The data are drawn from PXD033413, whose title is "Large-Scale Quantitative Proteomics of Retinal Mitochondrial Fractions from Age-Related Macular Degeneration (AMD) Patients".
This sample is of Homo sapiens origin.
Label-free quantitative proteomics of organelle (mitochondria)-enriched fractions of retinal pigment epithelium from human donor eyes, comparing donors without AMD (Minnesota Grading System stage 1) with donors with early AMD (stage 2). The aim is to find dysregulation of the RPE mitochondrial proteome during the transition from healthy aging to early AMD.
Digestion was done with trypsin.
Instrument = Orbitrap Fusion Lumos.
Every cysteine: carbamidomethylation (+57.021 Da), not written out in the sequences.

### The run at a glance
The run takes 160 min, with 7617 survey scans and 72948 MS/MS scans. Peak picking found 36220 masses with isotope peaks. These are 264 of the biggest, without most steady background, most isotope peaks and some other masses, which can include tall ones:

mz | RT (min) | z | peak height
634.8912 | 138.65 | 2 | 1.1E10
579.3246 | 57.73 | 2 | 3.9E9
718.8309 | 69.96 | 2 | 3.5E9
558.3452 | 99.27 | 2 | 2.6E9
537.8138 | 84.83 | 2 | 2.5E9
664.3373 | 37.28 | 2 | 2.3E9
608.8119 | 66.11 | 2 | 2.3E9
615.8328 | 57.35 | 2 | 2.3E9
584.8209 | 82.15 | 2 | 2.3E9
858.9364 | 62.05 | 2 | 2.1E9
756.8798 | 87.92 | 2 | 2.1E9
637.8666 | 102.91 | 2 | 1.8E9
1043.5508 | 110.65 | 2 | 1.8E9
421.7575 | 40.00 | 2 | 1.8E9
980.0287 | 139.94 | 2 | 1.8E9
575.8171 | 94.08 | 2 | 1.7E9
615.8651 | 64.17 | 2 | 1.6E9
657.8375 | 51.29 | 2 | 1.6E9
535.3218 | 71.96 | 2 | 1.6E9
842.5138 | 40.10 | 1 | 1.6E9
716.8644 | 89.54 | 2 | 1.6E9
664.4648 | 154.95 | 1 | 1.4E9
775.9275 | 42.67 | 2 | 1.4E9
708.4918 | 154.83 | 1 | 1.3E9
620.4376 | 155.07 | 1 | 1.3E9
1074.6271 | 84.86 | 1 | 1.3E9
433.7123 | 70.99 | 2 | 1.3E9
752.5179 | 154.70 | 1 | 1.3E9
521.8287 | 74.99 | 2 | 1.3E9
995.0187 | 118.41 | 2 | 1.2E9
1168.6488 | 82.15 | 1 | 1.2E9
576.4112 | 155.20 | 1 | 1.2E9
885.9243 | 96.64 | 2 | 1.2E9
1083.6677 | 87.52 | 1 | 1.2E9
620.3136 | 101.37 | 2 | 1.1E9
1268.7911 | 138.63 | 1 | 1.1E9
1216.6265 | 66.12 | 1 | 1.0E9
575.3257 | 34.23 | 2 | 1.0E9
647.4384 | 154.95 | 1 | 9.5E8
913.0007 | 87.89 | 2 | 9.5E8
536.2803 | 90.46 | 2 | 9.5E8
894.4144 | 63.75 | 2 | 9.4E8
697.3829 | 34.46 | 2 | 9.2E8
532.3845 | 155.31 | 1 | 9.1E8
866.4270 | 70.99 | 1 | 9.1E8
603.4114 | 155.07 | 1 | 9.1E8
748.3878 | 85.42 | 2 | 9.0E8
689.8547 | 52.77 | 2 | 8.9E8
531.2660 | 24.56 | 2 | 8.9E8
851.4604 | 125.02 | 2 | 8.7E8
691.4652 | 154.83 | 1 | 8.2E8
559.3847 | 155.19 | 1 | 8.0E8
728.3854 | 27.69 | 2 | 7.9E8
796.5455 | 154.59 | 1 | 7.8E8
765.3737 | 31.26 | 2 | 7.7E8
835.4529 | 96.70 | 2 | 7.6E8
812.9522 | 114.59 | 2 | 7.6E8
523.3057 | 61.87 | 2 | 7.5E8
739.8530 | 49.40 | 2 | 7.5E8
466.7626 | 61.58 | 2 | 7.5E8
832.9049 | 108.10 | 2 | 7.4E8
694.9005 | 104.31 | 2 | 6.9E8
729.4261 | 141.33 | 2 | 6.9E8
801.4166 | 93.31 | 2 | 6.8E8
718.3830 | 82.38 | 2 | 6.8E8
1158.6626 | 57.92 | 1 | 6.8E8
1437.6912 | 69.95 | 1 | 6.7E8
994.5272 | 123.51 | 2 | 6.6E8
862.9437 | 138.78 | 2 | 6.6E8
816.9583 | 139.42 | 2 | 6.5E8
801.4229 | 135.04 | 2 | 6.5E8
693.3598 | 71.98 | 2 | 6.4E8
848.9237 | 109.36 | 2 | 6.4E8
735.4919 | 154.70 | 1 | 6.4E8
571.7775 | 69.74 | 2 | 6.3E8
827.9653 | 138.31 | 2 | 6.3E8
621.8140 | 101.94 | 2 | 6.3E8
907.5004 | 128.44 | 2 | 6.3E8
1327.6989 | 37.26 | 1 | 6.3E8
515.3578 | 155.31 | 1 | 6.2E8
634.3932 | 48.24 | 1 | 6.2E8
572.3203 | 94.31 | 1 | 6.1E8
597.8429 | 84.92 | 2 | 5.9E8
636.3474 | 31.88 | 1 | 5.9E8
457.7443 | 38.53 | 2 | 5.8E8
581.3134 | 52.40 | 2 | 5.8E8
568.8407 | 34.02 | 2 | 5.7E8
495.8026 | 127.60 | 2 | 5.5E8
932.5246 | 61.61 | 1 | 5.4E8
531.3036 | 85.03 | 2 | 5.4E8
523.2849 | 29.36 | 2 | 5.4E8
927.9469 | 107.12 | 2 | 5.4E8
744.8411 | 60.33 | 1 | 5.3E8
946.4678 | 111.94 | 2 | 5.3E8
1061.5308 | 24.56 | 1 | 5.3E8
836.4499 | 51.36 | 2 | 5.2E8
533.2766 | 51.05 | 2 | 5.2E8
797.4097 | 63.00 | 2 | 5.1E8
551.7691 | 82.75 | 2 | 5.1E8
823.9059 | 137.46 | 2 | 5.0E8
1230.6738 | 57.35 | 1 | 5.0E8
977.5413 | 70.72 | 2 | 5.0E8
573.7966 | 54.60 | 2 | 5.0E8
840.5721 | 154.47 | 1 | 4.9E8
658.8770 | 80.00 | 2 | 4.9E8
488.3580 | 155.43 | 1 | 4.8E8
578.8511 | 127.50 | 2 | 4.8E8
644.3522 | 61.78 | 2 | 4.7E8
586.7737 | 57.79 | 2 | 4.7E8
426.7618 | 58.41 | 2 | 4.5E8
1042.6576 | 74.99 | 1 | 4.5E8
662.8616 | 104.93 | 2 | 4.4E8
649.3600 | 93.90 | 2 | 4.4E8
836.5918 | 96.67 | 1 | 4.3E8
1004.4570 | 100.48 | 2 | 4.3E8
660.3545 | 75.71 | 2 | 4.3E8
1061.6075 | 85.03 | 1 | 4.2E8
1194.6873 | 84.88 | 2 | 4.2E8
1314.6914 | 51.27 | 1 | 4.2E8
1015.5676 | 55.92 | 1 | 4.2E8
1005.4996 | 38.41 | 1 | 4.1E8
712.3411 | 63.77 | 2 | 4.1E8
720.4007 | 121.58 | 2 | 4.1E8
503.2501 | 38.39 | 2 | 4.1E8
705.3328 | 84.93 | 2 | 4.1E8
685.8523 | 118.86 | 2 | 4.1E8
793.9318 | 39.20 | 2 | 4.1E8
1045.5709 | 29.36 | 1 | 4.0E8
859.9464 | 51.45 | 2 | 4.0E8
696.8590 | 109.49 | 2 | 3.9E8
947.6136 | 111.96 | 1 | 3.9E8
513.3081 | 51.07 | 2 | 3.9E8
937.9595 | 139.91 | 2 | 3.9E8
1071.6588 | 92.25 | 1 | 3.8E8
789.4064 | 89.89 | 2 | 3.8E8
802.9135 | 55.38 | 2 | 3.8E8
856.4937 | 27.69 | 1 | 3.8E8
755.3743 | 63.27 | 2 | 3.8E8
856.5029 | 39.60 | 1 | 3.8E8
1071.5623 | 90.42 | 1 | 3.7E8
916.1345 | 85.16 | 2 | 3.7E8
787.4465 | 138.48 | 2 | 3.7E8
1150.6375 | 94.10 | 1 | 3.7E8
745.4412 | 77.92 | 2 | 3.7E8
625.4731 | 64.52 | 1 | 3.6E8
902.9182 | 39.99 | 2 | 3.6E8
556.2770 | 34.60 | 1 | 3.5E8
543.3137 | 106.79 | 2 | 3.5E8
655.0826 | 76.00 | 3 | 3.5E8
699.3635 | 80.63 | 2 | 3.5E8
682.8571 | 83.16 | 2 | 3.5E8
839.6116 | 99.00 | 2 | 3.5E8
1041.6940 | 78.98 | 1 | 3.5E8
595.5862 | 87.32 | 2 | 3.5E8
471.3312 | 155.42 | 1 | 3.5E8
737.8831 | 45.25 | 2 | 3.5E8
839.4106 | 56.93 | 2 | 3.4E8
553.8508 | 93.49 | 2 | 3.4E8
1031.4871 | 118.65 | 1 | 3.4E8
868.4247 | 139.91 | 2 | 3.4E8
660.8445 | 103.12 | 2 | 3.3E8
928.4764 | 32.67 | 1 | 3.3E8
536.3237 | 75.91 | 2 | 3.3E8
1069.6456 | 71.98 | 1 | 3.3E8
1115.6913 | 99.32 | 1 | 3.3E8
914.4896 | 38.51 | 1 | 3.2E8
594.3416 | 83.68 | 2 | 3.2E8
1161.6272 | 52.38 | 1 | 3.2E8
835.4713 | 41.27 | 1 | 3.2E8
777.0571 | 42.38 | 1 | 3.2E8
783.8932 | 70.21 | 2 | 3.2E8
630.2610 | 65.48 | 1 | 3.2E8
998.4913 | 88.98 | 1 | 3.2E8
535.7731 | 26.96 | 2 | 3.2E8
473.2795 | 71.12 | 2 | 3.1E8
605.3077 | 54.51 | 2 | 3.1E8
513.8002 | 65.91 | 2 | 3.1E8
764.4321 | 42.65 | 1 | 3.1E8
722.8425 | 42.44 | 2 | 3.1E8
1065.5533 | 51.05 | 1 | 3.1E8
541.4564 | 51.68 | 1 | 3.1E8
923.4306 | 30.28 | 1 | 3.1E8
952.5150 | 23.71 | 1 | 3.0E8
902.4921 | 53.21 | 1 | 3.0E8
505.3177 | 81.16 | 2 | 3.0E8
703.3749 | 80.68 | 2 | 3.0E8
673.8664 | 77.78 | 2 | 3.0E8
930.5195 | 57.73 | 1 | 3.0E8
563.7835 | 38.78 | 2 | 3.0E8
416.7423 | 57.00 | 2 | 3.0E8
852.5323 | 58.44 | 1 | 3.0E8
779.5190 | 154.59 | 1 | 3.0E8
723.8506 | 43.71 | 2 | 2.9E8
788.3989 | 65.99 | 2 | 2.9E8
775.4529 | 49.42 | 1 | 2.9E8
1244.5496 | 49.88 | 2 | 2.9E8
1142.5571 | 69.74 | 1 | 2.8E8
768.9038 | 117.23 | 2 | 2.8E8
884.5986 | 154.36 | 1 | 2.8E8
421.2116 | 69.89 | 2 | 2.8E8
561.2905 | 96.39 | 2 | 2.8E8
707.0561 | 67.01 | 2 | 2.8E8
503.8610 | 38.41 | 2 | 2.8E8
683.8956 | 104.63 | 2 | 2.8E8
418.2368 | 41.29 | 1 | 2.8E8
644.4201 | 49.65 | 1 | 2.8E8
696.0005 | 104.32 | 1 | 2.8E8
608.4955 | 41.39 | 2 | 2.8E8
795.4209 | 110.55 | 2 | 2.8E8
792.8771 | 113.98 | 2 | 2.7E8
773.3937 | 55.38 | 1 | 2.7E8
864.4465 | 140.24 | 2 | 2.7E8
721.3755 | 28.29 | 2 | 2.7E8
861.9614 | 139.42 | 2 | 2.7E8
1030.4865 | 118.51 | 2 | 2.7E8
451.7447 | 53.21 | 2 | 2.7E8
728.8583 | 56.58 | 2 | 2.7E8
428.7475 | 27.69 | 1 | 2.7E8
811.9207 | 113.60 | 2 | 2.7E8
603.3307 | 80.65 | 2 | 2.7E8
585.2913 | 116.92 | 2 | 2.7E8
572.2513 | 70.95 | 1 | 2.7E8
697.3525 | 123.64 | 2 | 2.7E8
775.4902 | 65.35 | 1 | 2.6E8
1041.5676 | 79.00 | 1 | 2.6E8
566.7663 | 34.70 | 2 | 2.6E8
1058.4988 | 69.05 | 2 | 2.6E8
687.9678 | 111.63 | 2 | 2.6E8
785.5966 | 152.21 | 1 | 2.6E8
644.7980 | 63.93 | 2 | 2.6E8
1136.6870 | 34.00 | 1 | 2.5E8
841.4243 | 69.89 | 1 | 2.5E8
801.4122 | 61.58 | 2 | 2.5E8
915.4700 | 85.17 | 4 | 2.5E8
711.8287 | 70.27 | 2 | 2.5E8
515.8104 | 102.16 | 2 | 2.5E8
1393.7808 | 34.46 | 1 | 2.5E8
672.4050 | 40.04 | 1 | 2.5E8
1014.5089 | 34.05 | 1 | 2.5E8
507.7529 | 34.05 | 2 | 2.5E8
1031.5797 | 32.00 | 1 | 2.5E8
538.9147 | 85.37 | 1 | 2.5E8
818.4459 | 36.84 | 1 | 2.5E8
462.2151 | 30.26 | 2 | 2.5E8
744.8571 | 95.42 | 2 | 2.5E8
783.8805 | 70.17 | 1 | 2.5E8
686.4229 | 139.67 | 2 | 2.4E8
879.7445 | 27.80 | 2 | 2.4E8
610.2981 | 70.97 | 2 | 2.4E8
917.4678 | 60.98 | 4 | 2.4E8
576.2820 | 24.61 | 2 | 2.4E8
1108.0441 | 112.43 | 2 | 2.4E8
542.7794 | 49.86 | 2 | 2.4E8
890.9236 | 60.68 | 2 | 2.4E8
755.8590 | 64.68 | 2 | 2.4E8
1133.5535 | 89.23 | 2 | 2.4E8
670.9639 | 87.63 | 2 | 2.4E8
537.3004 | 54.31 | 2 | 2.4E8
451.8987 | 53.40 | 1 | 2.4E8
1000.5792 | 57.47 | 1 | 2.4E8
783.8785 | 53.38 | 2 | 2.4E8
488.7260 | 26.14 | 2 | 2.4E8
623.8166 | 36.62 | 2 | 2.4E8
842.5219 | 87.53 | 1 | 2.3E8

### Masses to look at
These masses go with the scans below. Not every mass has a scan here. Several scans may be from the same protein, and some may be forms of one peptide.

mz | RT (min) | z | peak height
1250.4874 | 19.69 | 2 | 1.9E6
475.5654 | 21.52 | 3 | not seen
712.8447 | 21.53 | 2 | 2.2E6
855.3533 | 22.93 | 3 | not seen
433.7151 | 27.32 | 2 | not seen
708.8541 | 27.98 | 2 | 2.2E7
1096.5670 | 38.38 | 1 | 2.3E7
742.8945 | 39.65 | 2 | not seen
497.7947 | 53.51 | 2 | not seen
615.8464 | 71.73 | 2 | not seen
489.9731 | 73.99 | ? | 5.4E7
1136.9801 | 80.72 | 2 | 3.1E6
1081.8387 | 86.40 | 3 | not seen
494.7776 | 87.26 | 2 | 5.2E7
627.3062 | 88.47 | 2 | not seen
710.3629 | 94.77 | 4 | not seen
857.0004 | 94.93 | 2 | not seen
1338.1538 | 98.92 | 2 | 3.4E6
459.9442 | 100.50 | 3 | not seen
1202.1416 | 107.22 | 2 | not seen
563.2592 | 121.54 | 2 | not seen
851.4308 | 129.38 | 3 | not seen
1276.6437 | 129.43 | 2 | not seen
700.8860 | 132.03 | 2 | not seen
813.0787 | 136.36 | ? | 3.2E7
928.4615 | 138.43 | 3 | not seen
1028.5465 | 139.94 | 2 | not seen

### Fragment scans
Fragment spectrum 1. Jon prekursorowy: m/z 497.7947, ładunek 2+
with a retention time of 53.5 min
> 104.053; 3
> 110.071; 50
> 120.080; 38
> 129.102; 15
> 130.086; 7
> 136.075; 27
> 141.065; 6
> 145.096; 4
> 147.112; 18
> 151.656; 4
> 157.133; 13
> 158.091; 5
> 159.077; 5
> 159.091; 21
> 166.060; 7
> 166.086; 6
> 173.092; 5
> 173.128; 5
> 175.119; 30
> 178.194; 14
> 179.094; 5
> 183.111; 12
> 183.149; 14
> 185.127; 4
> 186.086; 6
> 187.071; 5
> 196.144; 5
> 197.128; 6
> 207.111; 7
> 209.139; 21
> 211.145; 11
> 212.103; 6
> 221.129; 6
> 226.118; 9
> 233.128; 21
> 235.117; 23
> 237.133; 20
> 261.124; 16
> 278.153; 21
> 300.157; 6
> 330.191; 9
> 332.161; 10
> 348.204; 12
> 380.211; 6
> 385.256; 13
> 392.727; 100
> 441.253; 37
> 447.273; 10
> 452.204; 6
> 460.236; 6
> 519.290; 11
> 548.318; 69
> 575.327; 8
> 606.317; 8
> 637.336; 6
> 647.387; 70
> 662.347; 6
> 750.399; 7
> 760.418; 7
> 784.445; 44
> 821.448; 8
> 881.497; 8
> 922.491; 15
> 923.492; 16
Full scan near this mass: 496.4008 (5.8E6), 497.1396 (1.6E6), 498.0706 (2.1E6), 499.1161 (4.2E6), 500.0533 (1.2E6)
Possible peptides:
1) LPHVYPIR - firm
Source protein: Long-chain fatty acid transport protein 1 (SLC27A1, Q6PCB7)
Assignments: 392.727 = y6 2+; 647.387 = y5; 548.318 = y4; 110.071 = imm(H); 784.445 = y6; 441.253 = y7 2+; 175.119 = y1; 136.075 = imm(Y); 235.117 = int(PH); 209.139 = int(HV-CO); 233.128 = int(YP-CO); 237.133 = int(HV); 261.124 = int(YP); 183.149 = a2; 385.256 = y3; 348.204 = b3; 211.145 = b2; 447.273 = b4; 330.191 = b3-H2O; 881.497 = y7; 158.091 = y1-NH3

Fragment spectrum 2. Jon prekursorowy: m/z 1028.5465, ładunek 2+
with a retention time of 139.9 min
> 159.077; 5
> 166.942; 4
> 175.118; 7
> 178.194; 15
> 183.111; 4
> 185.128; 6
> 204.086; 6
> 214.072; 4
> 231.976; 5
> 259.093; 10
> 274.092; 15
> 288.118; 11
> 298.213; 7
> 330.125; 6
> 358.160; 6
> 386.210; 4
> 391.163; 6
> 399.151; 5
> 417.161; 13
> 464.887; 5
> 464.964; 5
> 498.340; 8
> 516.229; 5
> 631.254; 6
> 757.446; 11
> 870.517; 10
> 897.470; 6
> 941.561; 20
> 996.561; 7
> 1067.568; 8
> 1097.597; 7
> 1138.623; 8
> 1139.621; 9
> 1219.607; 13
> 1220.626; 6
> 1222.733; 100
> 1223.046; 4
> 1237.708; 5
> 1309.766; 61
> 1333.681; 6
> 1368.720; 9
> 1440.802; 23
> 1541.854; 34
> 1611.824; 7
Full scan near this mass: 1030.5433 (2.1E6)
Possible peptides:
1) ALIFGGEMVAAVAEVSGHLGK - good
Source protein: Long-chain fatty acid transport protein 1 (SLC27A1, Q6PCB7)
Assignments: 1139.621 = y12 isotope; 1368.720 = y14; 1138.623 = y12; 1067.568 = y11; 298.213 = b3; 1611.824 = y17; 996.561 = y10; 897.470 = y9; 185.128 = b2; 1237.708 = y13

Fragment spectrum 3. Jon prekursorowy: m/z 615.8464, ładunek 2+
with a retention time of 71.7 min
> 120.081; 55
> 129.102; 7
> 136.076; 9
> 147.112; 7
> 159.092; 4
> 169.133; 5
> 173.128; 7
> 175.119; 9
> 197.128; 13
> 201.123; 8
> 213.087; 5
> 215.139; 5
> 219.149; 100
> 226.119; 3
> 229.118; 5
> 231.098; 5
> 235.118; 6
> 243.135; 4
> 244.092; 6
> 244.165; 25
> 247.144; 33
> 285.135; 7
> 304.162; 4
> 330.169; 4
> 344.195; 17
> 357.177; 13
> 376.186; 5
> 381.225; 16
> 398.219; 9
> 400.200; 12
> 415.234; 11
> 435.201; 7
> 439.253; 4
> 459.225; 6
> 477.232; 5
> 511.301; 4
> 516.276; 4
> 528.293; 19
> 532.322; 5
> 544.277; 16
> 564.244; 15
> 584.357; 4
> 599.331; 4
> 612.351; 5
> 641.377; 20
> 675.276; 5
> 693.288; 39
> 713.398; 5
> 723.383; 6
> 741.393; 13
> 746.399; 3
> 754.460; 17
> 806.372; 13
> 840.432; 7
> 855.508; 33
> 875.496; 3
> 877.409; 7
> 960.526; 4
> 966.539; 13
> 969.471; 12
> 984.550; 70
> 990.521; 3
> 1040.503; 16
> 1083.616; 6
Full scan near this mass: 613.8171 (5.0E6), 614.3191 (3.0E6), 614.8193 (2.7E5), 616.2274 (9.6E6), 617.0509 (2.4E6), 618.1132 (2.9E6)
Possible peptides:
1) FVETLIFHPK - firm
Source protein: VPS10 domain-containing receptor SorCS2 (SORCS2, Q96PQ0)
Assignments: 219.149 = a2; 984.550 = y8; 120.081 = imm(F); 855.508 = y7; 247.144 = b2; 244.165 = y2; 641.377 = y5; 528.293 = y4; 754.460 = y6; 381.225 = y3; 966.539 = y8-H2O; 197.128 = int(TL-H2O); 398.219 = int(IFH); 201.123 = int(VE-CO); 285.135 = int(FH); 129.102 = y1-H2O; 147.112 = y1; 459.225 = b4-H2O; 1083.616 = y9; 235.118 = int(HP); 477.232 = b4; 215.139 = int(TL); 376.186 = b3; 231.098 = int(ET); 229.118 = int(VE); 213.087 = int(ET-H2O); 330.169 = int(VET); 511.301 = int(LIFH)

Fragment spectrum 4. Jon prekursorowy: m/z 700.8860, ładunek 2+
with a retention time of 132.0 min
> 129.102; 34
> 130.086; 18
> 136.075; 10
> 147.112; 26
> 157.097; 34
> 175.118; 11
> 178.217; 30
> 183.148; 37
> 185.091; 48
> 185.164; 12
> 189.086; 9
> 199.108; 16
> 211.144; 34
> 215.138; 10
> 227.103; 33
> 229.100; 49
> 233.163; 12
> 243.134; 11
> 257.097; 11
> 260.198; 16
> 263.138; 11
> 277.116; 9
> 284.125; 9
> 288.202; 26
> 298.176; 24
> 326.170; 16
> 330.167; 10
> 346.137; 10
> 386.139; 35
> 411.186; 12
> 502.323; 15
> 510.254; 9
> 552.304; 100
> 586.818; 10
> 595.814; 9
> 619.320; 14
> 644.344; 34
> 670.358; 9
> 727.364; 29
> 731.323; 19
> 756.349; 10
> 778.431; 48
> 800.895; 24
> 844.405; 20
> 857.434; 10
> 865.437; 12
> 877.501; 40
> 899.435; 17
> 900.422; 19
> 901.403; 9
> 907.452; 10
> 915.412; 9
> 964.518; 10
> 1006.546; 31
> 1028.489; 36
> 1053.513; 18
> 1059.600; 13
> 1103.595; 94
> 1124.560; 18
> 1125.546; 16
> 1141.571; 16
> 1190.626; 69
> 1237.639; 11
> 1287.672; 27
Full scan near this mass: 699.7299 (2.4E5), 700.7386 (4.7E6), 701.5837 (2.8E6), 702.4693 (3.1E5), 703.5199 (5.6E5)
Possible peptides:
1) IPSPEVFEELIK - firm
Source protein: Retinol-binding protein 3 (RBP3, P10745)
Assignments: 552.304 = y9 2+; 1103.595 = y9; 1190.626 = y10; 778.431 = y6; 185.091 = int(PS); 877.501 = y7; 183.148 = a2; 1028.489 = b9; 644.344 = y11 2+; 129.102 = y1-H2O; 157.097 = int(PS-CO); 211.144 = b2; 227.103 = int(PE); 1006.546 = y8; 1287.672 = y11; 147.112 = y1; 298.176 = b3; 731.323 = int(PEVFEE); 130.086 = y1-NH3; 199.108 = int(PE-CO); 326.170 = int(PEV); 260.198 = y2; 1141.571 = b10; 502.323 = y4; 411.186 = int(PSPE); 243.134 = int(EL); 215.138 = int(EL-CO); 586.818 = y10-H2O 2+; 510.254 = int(PSPEV); 595.814 = y10 2+; 277.116 = int(FE)

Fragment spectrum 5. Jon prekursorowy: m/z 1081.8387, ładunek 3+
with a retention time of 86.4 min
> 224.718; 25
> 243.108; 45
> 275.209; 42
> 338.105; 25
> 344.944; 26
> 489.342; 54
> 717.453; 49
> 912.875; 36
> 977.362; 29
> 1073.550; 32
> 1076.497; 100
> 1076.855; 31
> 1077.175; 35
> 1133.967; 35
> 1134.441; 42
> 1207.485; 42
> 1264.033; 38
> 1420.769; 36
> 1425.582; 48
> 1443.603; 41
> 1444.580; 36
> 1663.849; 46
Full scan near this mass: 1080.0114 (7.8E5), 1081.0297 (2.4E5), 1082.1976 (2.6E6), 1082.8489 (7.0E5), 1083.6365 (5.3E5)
Possible peptides:
1) NQCTDHGADMISIHNEEENAFILDTLKK - good
Source protein: CD302 antigen (CD302, Q8IX05) (or a close relative)
Assignments: 489.342 = y4; 717.453 = y6; 1425.582 = b13-H2O; 1663.849 = y14; 243.108 = b2; 1207.485 = b21 2+; 275.209 = y2; 1443.603 = b13; 1264.033 = b22 2+; 1420.769 = y12; 1133.967 = b20 2+

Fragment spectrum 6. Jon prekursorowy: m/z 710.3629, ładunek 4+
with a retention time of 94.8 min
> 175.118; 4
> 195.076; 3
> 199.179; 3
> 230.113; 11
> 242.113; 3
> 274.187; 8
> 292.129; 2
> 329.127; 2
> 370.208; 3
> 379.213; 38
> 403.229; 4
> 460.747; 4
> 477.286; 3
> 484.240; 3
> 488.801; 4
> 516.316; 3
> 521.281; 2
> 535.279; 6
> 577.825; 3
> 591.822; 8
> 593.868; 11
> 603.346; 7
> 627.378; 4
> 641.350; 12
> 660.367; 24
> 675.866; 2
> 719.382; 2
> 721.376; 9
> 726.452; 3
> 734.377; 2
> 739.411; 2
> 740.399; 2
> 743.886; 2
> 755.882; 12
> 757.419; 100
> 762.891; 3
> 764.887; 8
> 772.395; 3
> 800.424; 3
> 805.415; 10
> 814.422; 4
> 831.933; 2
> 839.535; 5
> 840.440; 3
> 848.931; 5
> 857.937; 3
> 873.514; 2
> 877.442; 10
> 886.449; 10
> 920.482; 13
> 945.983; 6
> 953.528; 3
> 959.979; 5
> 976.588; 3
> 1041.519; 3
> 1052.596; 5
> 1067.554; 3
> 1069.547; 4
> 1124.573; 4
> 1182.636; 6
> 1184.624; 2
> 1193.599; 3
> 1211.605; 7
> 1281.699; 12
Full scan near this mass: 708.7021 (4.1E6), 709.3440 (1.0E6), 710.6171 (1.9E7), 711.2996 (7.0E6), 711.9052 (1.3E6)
Possible peptides:
1) TQPLQHHNLLVCSVSGFYPGSIEVR - firm
Source protein: HLA class II histocompatibility antigen, DRB1 beta chain (HLA-DRB1, P01911) (or a close relative)
Assignments: 757.419 = y7; 379.213 = y7 2+; 660.367 = y6; 920.482 = y8; 641.350 = b11 2+; 755.882 = b13-H2O 2+; 1281.699 = b11; 230.113 = b2; 886.449 = b16 2+; 877.442 = b16-H2O 2+; 805.415 = b14-H2O 2+; 721.376 = b12 2+; 764.887 = b13 2+; 274.187 = y2; 591.822 = b10 2+; 1211.605 = y11; 603.346 = y5; 535.279 = b9 2+; 1182.636 = b10; 959.979 = b17 2+; 848.931 = b15-H2O 2+; 175.118 = y1; 1069.547 = b9; 814.422 = b14 2+; 1124.573 = y10; 403.229 = y3; 460.747 = y8 2+; 370.208 = y7-H2O 2+; 1193.599 = y11-H2O; 484.240 = int(PGSIE); 516.316 = y4; 1067.554 = y9; 1041.519 = b18 2+; 242.113 = int(PGS); 857.937 = b15 2+; 740.399 = y7-NH3; 739.411 = y7-H2O; 292.129 = int(SGF)

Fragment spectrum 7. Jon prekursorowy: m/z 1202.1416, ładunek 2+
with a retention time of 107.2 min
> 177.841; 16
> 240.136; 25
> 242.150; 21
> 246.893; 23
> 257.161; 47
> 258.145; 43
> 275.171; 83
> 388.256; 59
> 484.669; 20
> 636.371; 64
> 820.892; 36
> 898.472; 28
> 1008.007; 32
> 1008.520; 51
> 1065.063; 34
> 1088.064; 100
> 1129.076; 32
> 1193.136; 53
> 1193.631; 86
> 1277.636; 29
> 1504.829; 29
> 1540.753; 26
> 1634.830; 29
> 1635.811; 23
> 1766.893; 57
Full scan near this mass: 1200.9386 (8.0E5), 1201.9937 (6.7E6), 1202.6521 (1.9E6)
Possible peptides: unknown

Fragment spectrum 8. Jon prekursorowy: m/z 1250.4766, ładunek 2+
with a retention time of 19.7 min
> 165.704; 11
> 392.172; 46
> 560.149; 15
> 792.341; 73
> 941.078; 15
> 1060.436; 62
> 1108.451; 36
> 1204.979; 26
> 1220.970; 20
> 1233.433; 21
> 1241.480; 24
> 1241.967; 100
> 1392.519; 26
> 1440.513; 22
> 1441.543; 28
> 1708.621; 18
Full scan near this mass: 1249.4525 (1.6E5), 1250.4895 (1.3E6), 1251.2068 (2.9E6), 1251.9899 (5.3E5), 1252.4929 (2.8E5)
Possible peptides:
1) KLECNGENDCGDNSDERDCGR - tentative
Source protein: Complement component C6 (C6, P13671), if the peptide is right
Assignments: 1241.967 = prec-NH3 2+; 792.341 = y6; 1060.436 = b9; 392.172 = y3; 1108.451 = y9; 1392.519 = b12; 1241.480 = prec-H2O 2+; 1440.513 = y12; 1708.621 = b15

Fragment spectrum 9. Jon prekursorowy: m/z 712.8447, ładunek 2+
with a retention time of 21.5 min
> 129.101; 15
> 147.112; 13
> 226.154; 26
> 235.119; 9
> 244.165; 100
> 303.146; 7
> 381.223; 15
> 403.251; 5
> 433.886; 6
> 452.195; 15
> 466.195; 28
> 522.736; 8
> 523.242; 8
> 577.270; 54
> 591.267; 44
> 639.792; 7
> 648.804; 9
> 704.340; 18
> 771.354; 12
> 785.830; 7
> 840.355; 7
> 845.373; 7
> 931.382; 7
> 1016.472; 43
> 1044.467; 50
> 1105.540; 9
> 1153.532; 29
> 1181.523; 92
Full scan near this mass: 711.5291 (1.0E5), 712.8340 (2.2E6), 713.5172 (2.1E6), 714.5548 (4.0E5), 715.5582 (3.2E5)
Possible peptides:
1) YRGQEHCLHPK - firm
Source protein: C-X-C motif chemokine 14 (CXCL14, O95715)
Assignments: 244.165 = y2; 1181.523 = b9; 1044.467 = b8; 591.267 = b9 2+; 1016.472 = a8; 1153.532 = a9; 466.195 = b7 2+; 226.154 = y2-H2O; 381.223 = y3; 129.101 = y1-H2O; 147.112 = y1; 771.354 = b6; 235.119 = int(HP); 523.242 = b8 2+ isotope; 522.736 = b8 2+; 931.382 = b7; 303.146 = b2-NH3; 639.792 = b10 2+

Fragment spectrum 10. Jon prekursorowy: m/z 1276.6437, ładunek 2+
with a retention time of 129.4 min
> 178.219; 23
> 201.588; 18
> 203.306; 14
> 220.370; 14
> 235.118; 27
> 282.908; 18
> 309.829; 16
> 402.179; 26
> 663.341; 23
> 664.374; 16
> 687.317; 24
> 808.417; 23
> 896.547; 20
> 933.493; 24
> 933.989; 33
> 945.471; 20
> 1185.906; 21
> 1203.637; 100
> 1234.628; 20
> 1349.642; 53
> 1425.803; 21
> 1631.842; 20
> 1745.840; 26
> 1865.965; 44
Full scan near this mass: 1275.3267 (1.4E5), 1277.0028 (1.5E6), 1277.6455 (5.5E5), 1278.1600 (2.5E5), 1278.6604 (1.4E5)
Possible peptides:
1) AGMAAVADPHSLLDPNAIYQELQK - good
Source protein: Long-chain fatty acid transport protein 1 (SLC27A1, Q6PCB7)
Assignments: 1203.637 = y10; 1349.642 = b14; 1865.965 = y16; 933.989 = y16 2+ isotope; 235.118 = int(PH); 402.179 = b5; 933.493 = y16 2+; 687.317 = b8; 663.341 = int(PHSLLD); 808.417 = y6; 1631.842 = y14; 945.471 = b19-H2O 2+; 1234.628 = b13

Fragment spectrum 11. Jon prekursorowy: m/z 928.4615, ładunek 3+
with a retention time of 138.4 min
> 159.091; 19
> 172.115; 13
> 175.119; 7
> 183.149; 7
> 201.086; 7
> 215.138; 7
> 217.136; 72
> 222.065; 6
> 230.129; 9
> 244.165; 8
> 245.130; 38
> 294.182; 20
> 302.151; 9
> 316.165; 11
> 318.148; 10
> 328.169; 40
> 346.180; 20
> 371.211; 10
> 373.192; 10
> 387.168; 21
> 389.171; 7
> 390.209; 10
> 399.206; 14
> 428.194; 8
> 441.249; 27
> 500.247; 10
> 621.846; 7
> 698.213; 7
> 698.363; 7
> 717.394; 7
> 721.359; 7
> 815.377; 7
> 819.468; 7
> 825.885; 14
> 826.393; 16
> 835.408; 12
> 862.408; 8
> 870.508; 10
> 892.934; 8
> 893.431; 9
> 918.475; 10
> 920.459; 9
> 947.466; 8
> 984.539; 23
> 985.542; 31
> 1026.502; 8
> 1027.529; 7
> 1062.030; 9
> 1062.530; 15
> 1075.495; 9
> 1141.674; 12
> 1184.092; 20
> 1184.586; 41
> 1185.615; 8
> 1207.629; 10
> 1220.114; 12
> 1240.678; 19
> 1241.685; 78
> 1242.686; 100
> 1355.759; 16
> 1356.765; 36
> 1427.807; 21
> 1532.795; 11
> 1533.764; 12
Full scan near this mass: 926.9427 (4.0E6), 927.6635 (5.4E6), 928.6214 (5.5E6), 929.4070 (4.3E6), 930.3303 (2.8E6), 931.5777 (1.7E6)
Possible peptides:
1) MLTAPFAGPIDHGSLTVQDDYIFFK - firm
Source protein: VPS10 domain-containing receptor SorCS2 (SORCS2, Q96PQ0)
Assignments: 217.136 = a2; 1184.586 = y21 2+ isotope; 328.169 = b3-H2O; 245.130 = b2; 441.249 = y3; 294.182 = y2; 1184.092 = y21 2+; 346.180 = b3; 826.393 = y14-H2O 2+; 1062.530 = y19 2+ isotope; 399.206 = b4-H2O; 835.408 = y14 2+; 316.165 = int(APF); 893.431 = y15 2+ isotope; 1062.030 = y19 2+; 1075.495 = y8; 1026.502 = y18 2+; 947.466 = y7; 892.934 = y15 2+; 717.394 = y5

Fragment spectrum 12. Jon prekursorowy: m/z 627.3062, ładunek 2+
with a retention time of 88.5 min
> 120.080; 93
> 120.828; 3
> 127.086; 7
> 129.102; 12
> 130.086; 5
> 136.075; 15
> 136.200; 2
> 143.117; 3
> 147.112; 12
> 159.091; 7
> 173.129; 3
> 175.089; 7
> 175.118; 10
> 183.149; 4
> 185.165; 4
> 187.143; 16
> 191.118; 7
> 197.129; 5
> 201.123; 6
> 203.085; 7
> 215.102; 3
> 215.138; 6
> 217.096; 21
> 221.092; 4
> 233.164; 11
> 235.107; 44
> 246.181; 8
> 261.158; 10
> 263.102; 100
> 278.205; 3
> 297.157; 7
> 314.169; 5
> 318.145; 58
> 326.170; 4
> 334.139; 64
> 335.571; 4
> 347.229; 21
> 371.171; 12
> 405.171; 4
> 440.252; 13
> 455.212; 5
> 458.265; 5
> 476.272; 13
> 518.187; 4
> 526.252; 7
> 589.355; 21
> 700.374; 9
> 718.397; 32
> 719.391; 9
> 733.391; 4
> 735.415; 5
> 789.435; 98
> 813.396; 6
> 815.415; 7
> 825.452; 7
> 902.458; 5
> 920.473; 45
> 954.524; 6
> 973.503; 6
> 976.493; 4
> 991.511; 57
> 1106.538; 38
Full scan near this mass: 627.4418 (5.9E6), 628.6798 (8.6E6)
Possible peptides:
1) FDAMAELETVK - firm
Source protein: Retinol-binding protein 3 (RBP3, P10745)
Assignments: 263.102 = b2; 789.435 = y7; 120.080 = imm(F); 334.139 = b3; 991.511 = y9; 920.473 = y8; 235.107 = a2; 1106.538 = y10; 718.397 = y6; 347.229 = y3; 589.355 = y5; 476.272 = y4; 129.102 = y1-H2O; 147.112 = y1; 246.181 = y2; 175.089 = int(AM-CO); 203.085 = int(AM); 201.123 = int(TV); 973.503 = y9-H2O; 130.086 = y1-NH3; 458.265 = y4-H2O; 902.458 = y8-H2O; 314.169 = int(AEL); 173.129 = int(TV-CO)

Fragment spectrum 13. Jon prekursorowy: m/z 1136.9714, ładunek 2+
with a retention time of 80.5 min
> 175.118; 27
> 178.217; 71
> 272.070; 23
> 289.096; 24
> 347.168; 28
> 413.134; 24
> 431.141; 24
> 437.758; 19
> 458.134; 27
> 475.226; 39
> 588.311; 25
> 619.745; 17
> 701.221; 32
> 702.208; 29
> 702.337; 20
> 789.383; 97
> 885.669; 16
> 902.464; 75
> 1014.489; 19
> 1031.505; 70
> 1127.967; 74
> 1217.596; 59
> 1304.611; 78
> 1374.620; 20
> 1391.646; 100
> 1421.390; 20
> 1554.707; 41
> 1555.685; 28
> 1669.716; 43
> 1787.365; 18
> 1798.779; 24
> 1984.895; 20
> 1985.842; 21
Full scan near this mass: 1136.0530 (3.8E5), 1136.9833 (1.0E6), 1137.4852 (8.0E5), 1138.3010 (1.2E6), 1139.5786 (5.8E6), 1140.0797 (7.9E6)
Possible peptides:
1) QCGEEDYSSWELSNLQGDR - firm
Source protein: VPS10 domain-containing receptor SorCS2 (SORCS2, Q96PQ0)
Assignments: 1391.646 = y12; 789.383 = y7; 1304.611 = y11; 902.464 = y8; 1127.967 = prec-H2O 2+; 1031.505 = y9; 1217.596 = y10; 1669.716 = y14; 1554.707 = y13; 475.226 = y4; 701.221 = b6-H2O; 702.208 = b6-NH3; 347.168 = y3; 175.118 = y1; 458.134 = b4-NH3; 588.311 = y5; 289.096 = b2; 1798.779 = y15; 431.141 = int(GEED); 272.070 = b2-NH3; 1374.620 = y12-NH3; 1014.489 = y9-NH3

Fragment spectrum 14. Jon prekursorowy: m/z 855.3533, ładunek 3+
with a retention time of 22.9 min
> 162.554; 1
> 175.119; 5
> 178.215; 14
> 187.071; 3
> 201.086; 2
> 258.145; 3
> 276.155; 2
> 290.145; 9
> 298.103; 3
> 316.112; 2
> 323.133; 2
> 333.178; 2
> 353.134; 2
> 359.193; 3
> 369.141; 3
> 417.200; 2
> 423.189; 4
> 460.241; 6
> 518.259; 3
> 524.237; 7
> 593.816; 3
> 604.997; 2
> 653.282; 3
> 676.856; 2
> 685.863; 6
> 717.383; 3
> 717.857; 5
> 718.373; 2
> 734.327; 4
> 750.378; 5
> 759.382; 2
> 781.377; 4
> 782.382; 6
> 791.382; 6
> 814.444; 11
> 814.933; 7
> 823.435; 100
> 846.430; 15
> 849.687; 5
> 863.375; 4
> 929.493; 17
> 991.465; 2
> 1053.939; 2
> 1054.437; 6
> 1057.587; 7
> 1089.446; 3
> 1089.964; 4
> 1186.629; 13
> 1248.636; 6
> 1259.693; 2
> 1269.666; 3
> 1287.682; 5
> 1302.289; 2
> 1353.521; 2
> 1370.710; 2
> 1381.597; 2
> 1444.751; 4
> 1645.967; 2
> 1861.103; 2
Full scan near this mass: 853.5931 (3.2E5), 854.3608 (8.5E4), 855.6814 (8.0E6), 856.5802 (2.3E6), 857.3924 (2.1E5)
Possible peptides:
1) EGEAAGGDHETESTSDKETDIDDR - good
Source protein: Phosphatidate cytidylyltransferase 1 (CDS1, Q92903)
Assignments: 290.145 = y2; 849.687 = prec-NH3 3+; 175.119 = y1; 423.189 = y7-H2O 2+; 863.375 = y7; 734.327 = y6; 1089.446 = y20 2+; 298.103 = b3-H2O; 187.071 = b2; 369.141 = b4-H2O; 518.259 = y4; 1053.939 = y19 2+; 1381.597 = y12; 1353.521 = b14-H2O; 991.465 = y8; 316.112 = b3

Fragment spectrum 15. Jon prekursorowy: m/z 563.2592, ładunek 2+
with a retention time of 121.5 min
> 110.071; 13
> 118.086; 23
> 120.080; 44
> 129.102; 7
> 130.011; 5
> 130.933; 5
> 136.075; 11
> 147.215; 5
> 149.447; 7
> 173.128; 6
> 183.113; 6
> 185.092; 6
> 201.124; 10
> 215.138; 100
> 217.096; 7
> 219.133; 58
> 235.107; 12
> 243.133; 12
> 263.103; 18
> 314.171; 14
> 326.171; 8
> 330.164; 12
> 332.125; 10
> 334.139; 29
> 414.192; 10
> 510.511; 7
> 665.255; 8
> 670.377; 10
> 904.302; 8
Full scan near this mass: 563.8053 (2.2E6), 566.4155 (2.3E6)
Compared with scan 12, the neutral mass is about 128.09 Da lighter. Shared peaks include scan 12's b2 and b3. Moved by the same mass: scan 12's y2 to 118.086 (y1 here), y3 to 219.133 (y2 here).
Possible peptides:
1) FDAMAELETV - firm
Source protein: Retinol-binding protein 3 (RBP3, P10745)
Assignments: 215.138 = int(EL-CO); 219.133 = y2; 120.080 = imm(F); 334.139 = b3; 118.086 = y1; 263.103 = b2; 314.171 = int(AEL); 235.107 = a2; 330.164 = y3-H2O; 243.133 = int(EL); 201.124 = y2-H2O; 332.125 = int(MAE); 665.255 = b6

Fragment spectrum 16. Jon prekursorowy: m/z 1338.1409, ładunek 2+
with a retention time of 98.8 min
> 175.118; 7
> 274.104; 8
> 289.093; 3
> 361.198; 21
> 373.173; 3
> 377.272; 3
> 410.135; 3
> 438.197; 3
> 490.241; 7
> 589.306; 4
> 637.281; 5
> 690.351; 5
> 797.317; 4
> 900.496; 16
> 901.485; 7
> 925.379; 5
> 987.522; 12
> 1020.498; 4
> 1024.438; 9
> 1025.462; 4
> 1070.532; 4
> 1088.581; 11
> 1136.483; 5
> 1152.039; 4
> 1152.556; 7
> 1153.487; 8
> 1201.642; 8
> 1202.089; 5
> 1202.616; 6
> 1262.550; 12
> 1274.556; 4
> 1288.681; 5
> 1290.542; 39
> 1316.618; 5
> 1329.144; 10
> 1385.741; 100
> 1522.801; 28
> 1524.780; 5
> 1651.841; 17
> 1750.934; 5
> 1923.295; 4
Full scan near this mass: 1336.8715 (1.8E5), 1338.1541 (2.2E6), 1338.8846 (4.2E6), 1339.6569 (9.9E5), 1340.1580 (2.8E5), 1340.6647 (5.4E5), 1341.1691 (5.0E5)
Possible peptides: unidentified

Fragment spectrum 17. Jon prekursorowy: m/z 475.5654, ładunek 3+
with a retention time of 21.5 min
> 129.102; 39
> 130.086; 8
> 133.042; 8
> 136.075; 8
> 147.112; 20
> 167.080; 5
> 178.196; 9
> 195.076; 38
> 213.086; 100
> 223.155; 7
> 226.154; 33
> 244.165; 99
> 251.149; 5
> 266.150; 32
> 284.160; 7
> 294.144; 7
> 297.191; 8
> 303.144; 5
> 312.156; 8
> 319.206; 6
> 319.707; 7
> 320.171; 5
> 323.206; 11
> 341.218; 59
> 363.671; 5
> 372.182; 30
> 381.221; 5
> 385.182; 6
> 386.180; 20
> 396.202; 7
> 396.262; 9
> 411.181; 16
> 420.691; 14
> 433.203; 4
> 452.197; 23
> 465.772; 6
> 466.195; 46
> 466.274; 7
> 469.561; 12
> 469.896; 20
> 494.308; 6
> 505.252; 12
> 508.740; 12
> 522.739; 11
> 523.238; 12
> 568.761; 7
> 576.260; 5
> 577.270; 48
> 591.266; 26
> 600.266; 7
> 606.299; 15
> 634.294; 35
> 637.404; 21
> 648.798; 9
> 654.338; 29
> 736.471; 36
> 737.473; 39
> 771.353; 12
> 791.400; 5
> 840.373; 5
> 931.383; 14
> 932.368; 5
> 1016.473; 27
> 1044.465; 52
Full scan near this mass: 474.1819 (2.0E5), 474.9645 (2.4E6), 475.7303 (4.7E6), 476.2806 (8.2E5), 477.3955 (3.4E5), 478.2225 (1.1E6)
The same neutral mass as scan 9, in a different charge state and at about the same time. Shared peaks include that scan's b7, b7 2+, b8, b8 2+, b9 2+, y1, y2 and y3.
Possible peptides:
1) YRGQEHCLHPK - firm
Source protein: C-X-C motif chemokine 14 (CXCL14, O95715)
Assignments: 244.165 = y2; 1044.465 = b8; 466.195 = b7 2+; 129.102 = y1-H2O; 634.294 = b5; 226.154 = y2-H2O; 654.338 = y5; 1016.473 = a8; 591.266 = b9 2+; 469.896 = prec-H2O 3+ isotope; 147.112 = y1; 386.180 = b6 2+; 411.181 = int(HCL); 606.299 = a5; 931.383 = b7; 523.238 = b8 2+ isotope; 771.353 = b6; 469.561 = prec-H2O 3+; 505.252 = b4; 522.739 = b8 2+; 130.086 = y1-NH3; 136.075 = imm(Y); 133.042 = imm(C(cam)); 396.202 = y6 2+; 494.308 = y4; 303.144 = b2-NH3; 381.221 = y3; 320.171 = b2; 791.400 = y6

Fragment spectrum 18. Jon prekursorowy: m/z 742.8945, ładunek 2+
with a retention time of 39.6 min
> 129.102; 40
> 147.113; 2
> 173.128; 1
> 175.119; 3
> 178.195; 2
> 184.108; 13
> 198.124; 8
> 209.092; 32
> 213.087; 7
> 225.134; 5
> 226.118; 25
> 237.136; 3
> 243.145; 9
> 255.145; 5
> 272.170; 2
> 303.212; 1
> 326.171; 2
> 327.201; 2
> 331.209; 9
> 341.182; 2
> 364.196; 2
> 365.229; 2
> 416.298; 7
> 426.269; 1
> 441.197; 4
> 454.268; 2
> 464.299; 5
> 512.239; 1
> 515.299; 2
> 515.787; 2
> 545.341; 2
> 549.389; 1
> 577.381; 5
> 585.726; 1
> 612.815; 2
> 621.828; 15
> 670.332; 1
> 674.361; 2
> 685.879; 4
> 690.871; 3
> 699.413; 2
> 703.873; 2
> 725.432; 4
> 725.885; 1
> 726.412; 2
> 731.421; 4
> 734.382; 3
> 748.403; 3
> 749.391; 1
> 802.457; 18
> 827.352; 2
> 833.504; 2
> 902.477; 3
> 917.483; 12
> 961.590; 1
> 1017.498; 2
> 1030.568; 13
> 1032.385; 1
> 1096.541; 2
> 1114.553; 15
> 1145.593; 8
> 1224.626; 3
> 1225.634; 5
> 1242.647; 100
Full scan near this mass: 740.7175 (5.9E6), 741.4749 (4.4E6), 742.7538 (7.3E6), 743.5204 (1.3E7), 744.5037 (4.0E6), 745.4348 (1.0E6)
Possible peptides:
1) NKPDIDAWELRK - firm
Source protein: Cytochrome c oxidase subunit 5A, mitochondrial (COX5A, P20674)
Assignments: 1242.647 = y10; 129.102 = y1-H2O; 226.118 = b2-NH3; 802.457 = y6; 621.828 = y10 2+; 1030.568 = y8; 917.483 = y7; 243.145 = b2; 1145.593 = y9; 213.087 = int(PD); 416.298 = y3; 225.134 = b2-H2O; 731.421 = y5; 685.879 = y11 2+; 441.197 = int(PDID); 734.382 = prec-NH3 2+; 1224.626 = y10-H2O; 545.341 = y4; 454.268 = int(KPDI); 326.171 = int(PDI); 147.113 = y1; 515.787 = y8 2+; 341.182 = int(KPD); 512.239 = int(PDIDA); 303.212 = y2

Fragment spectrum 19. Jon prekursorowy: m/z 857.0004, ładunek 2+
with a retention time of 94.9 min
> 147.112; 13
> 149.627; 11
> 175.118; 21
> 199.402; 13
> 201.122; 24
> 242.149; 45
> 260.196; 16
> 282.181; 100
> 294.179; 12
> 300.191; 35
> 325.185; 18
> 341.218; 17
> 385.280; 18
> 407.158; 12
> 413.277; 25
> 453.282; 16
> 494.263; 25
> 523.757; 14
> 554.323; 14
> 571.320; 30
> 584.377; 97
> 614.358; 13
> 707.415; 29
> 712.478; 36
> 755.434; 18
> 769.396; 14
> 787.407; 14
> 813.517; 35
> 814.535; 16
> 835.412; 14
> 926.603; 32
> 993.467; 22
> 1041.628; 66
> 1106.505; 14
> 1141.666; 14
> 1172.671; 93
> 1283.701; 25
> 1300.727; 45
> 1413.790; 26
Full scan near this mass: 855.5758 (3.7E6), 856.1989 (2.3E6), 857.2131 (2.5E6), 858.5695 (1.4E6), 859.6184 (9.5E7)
Possible peptides:
1) LSVLQMDITKPVQIK - firm
Source protein: 17-beta-hydroxysteroid dehydrogenase type 2 (HSD17B2, P37059)
Assignments: 282.181 = b3-H2O; 584.377 = y5; 1172.671 = y10; 1041.628 = y9; 242.149 = int(LQ); 1300.727 = y11; 712.478 = y6; 813.517 = y7; 300.191 = b3; 926.603 = y8; 707.415 = y12 2+; 1283.701 = y11-NH3; 413.277 = b4; 201.122 = b2; 325.185 = int(PVQ); 385.280 = a4; 341.218 = int(VLQ); 453.282 = int(KPVQ); 260.196 = y2; 787.407 = b7; 769.396 = b7-H2O; 147.112 = y1

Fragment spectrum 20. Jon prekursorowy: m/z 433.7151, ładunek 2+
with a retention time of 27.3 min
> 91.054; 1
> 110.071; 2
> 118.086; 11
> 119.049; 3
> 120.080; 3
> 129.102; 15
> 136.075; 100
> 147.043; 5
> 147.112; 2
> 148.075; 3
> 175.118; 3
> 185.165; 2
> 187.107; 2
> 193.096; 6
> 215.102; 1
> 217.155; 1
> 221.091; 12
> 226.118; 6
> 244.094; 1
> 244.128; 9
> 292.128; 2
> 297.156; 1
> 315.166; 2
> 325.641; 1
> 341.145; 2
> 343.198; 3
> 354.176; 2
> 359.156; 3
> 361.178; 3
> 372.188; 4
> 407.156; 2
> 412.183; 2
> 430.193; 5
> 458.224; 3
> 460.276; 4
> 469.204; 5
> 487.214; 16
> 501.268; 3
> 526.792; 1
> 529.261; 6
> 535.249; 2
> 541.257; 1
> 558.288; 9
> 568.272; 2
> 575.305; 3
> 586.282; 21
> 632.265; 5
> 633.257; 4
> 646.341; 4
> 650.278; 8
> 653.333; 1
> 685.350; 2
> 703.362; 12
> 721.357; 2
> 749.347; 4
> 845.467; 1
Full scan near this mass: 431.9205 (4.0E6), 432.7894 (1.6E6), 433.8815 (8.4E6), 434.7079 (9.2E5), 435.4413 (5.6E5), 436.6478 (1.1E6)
Possible peptides:
1) YGADKDVV - firm
Source protein: Retinol-binding protein 3 (RBP3, P10745)
Assignments: 136.075 = imm(Y); 221.091 = b2; 703.362 = y7; 118.086 = y1; 244.128 = int(DK); 650.278 = b6; 193.096 = a2; 632.265 = b6-H2O; 430.193 = int(ADKD); 372.188 = int(GADK); 633.257 = b6-NH3; 749.347 = b7; 460.276 = y4; 646.341 = y6; 359.156 = int(DKD); 458.224 = int(DKDV); 575.305 = y5; 343.198 = int(KDV); 407.156 = b4; 535.249 = b5; 315.166 = int(ADK); 292.128 = b3; 187.107 = int(DV-CO); 685.350 = y7-H2O; 244.094 = int(GAD); 325.641 = b6 2+; 215.102 = int(DV); 217.155 = y2

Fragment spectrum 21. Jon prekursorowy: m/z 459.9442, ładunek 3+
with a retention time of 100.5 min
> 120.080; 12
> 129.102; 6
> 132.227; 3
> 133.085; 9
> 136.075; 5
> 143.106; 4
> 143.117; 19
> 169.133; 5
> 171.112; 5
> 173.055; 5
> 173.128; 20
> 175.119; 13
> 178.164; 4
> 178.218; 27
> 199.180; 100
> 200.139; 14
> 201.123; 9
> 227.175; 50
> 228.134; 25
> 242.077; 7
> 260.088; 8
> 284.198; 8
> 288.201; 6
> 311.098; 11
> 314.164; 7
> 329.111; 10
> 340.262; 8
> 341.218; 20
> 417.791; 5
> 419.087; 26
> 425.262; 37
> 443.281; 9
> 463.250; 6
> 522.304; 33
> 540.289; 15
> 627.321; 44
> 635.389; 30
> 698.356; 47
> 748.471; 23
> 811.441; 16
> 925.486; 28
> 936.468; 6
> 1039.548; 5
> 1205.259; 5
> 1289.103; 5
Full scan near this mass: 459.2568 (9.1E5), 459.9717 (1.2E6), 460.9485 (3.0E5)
Possible peptides:
1) LLLLNLASN[Deamidated]HLR - firm
Source protein: Chondroadherin-like protein (CHADL, Q6NUI6)
Assignments: 199.180 = a2; 227.175 = b2; 698.356 = y6; 627.321 = y5; 425.262 = y3; 925.486 = y8; 228.134 = int(LN); 341.218 = int(LLN); 811.441 = y7; 540.289 = y4; 200.139 = int(LN-CO); 175.119 = y1; 340.262 = b3; 314.164 = y5 2+; 463.250 = y8 2+; 288.201 = y2

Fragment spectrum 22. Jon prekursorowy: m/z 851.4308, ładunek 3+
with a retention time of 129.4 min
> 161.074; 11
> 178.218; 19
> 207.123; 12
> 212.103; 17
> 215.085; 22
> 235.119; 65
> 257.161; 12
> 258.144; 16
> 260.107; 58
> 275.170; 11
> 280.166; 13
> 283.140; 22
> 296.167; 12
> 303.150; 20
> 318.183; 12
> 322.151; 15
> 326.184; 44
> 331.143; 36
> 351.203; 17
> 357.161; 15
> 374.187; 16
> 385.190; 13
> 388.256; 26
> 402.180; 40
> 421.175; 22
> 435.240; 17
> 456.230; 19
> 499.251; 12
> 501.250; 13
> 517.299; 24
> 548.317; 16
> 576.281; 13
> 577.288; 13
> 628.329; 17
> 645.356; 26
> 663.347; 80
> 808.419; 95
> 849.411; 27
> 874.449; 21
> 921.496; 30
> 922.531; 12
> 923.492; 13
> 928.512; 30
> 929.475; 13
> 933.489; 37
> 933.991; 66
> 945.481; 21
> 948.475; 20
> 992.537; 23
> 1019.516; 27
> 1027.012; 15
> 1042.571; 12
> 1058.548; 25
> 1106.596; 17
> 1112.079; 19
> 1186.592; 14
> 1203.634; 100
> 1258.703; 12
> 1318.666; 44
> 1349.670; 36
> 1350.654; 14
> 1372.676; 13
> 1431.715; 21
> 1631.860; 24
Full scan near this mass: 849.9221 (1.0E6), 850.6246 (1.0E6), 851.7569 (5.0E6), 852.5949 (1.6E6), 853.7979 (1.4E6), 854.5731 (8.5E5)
Same neutral mass as scan 10, in a different charge state and at about the same time. Shared peaks include scan 10's b5, b14, y6, y10, y14 and y16 2+.
Possible peptides:
1) AGMAAVADPHSLLDPNAIYQELQK - firm
Source protein: Long-chain fatty acid transport protein 1 (SLC27A1, Q6PCB7)
Assignments: 1203.634 = y10; 808.419 = y6; 663.347 = int(PHSLLD); 933.991 = y16 2+ isotope; 235.119 = int(PH); 260.107 = b3; 1318.666 = y11; 402.180 = b5; 933.489 = y16 2+; 1349.670 = b14; 331.143 = b4; 921.496 = y7; 645.356 = y5; 388.256 = y3; 517.299 = y4; 1631.860 = y14; 992.537 = y8; 421.175 = int(YQE); 283.140 = int(PNA); 303.150 = a4; 1106.596 = y9; 628.329 = y5-NH3; 212.103 = int(PN); 548.317 = int(PHSLL); 374.187 = a5; 258.144 = y2-NH3; 322.151 = int(PHS); 501.250 = b6; 207.123 = int(PH-CO); 257.161 = y2-H2O; 499.251 = int(QELQ); 275.170 = y2

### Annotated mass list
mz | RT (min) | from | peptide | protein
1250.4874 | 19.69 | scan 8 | KLECNGENDCGDNSDERDCGR (uncertain) | C6, if the peptide is right
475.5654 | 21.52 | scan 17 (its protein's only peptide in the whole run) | YRGQEHCLHPK | CXCL14 (rests on one peptide)
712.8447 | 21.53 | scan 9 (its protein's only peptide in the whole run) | YRGQEHCLHPK | CXCL14 (rests on one peptide)
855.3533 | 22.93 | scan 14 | EGEAAGGDHETESTSDKETDIDDR | CDS1
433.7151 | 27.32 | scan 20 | YGADKDVV | RBP3
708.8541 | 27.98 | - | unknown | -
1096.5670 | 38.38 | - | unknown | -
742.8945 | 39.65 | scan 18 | NKPDIDAWELRK | COX5A
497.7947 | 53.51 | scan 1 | LPHVYPIR | SLC27A1
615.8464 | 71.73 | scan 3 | FVETLIFHPK | SORCS2
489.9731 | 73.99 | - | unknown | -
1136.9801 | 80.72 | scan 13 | QCGEEDYSSWELSNLQGDR | SORCS2
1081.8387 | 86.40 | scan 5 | NQCTDHGADMISIHNEEENAFILDTLKK | CD302 (or a close relative)
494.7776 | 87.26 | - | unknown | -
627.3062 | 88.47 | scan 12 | FDAMAELETVK | RBP3
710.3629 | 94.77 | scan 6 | TQPLQHHNLLVCSVSGFYPGSIEVR | HLA-DRB1 (or a close relative)
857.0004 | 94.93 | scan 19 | LSVLQMDITKPVQIK | HSD17B2
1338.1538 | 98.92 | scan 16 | unknown | -
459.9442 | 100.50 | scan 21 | LLLLNLASN[Deamidated]HLR | CHADL
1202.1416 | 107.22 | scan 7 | unknown | -
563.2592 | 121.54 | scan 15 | FDAMAELETV | RBP3
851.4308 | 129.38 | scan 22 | AGMAAVADPHSLLDPNAIYQELQK | SLC27A1
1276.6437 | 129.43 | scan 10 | AGMAAVADPHSLLDPNAIYQELQK | SLC27A1
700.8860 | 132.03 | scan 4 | IPSPEVFEELIK | RBP3
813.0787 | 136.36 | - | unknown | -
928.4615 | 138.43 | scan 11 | MLTAPFAGPIDHGSLTVQDDYIFFK | SORCS2
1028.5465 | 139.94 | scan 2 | ALIFGGEMVAAVAEVSGHLGK | SLC27A1

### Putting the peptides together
- Scans 1, 2, 10 and 22: 3 peptides of Long-chain fatty acid transport protein 1 (SLC27A1, Q6PCB7). These scans cover residues 178-198, 413-420 and 551-574 of its 646 residues.
- Scans 3, 11 and 13: 3 peptides of VPS10 domain-containing receptor SorCS2 (SORCS2, Q96PQ0). These scans cover residues 249-258, 333-357 and 648-666 of its 1159 residues.
- Scans 4, 12, 15 and 20: 4 peptides of Retinol-binding protein 3 (RBP3, P10745). These scans cover residues 221-228, 748-758 and 1019-1030 of its 1247 residues.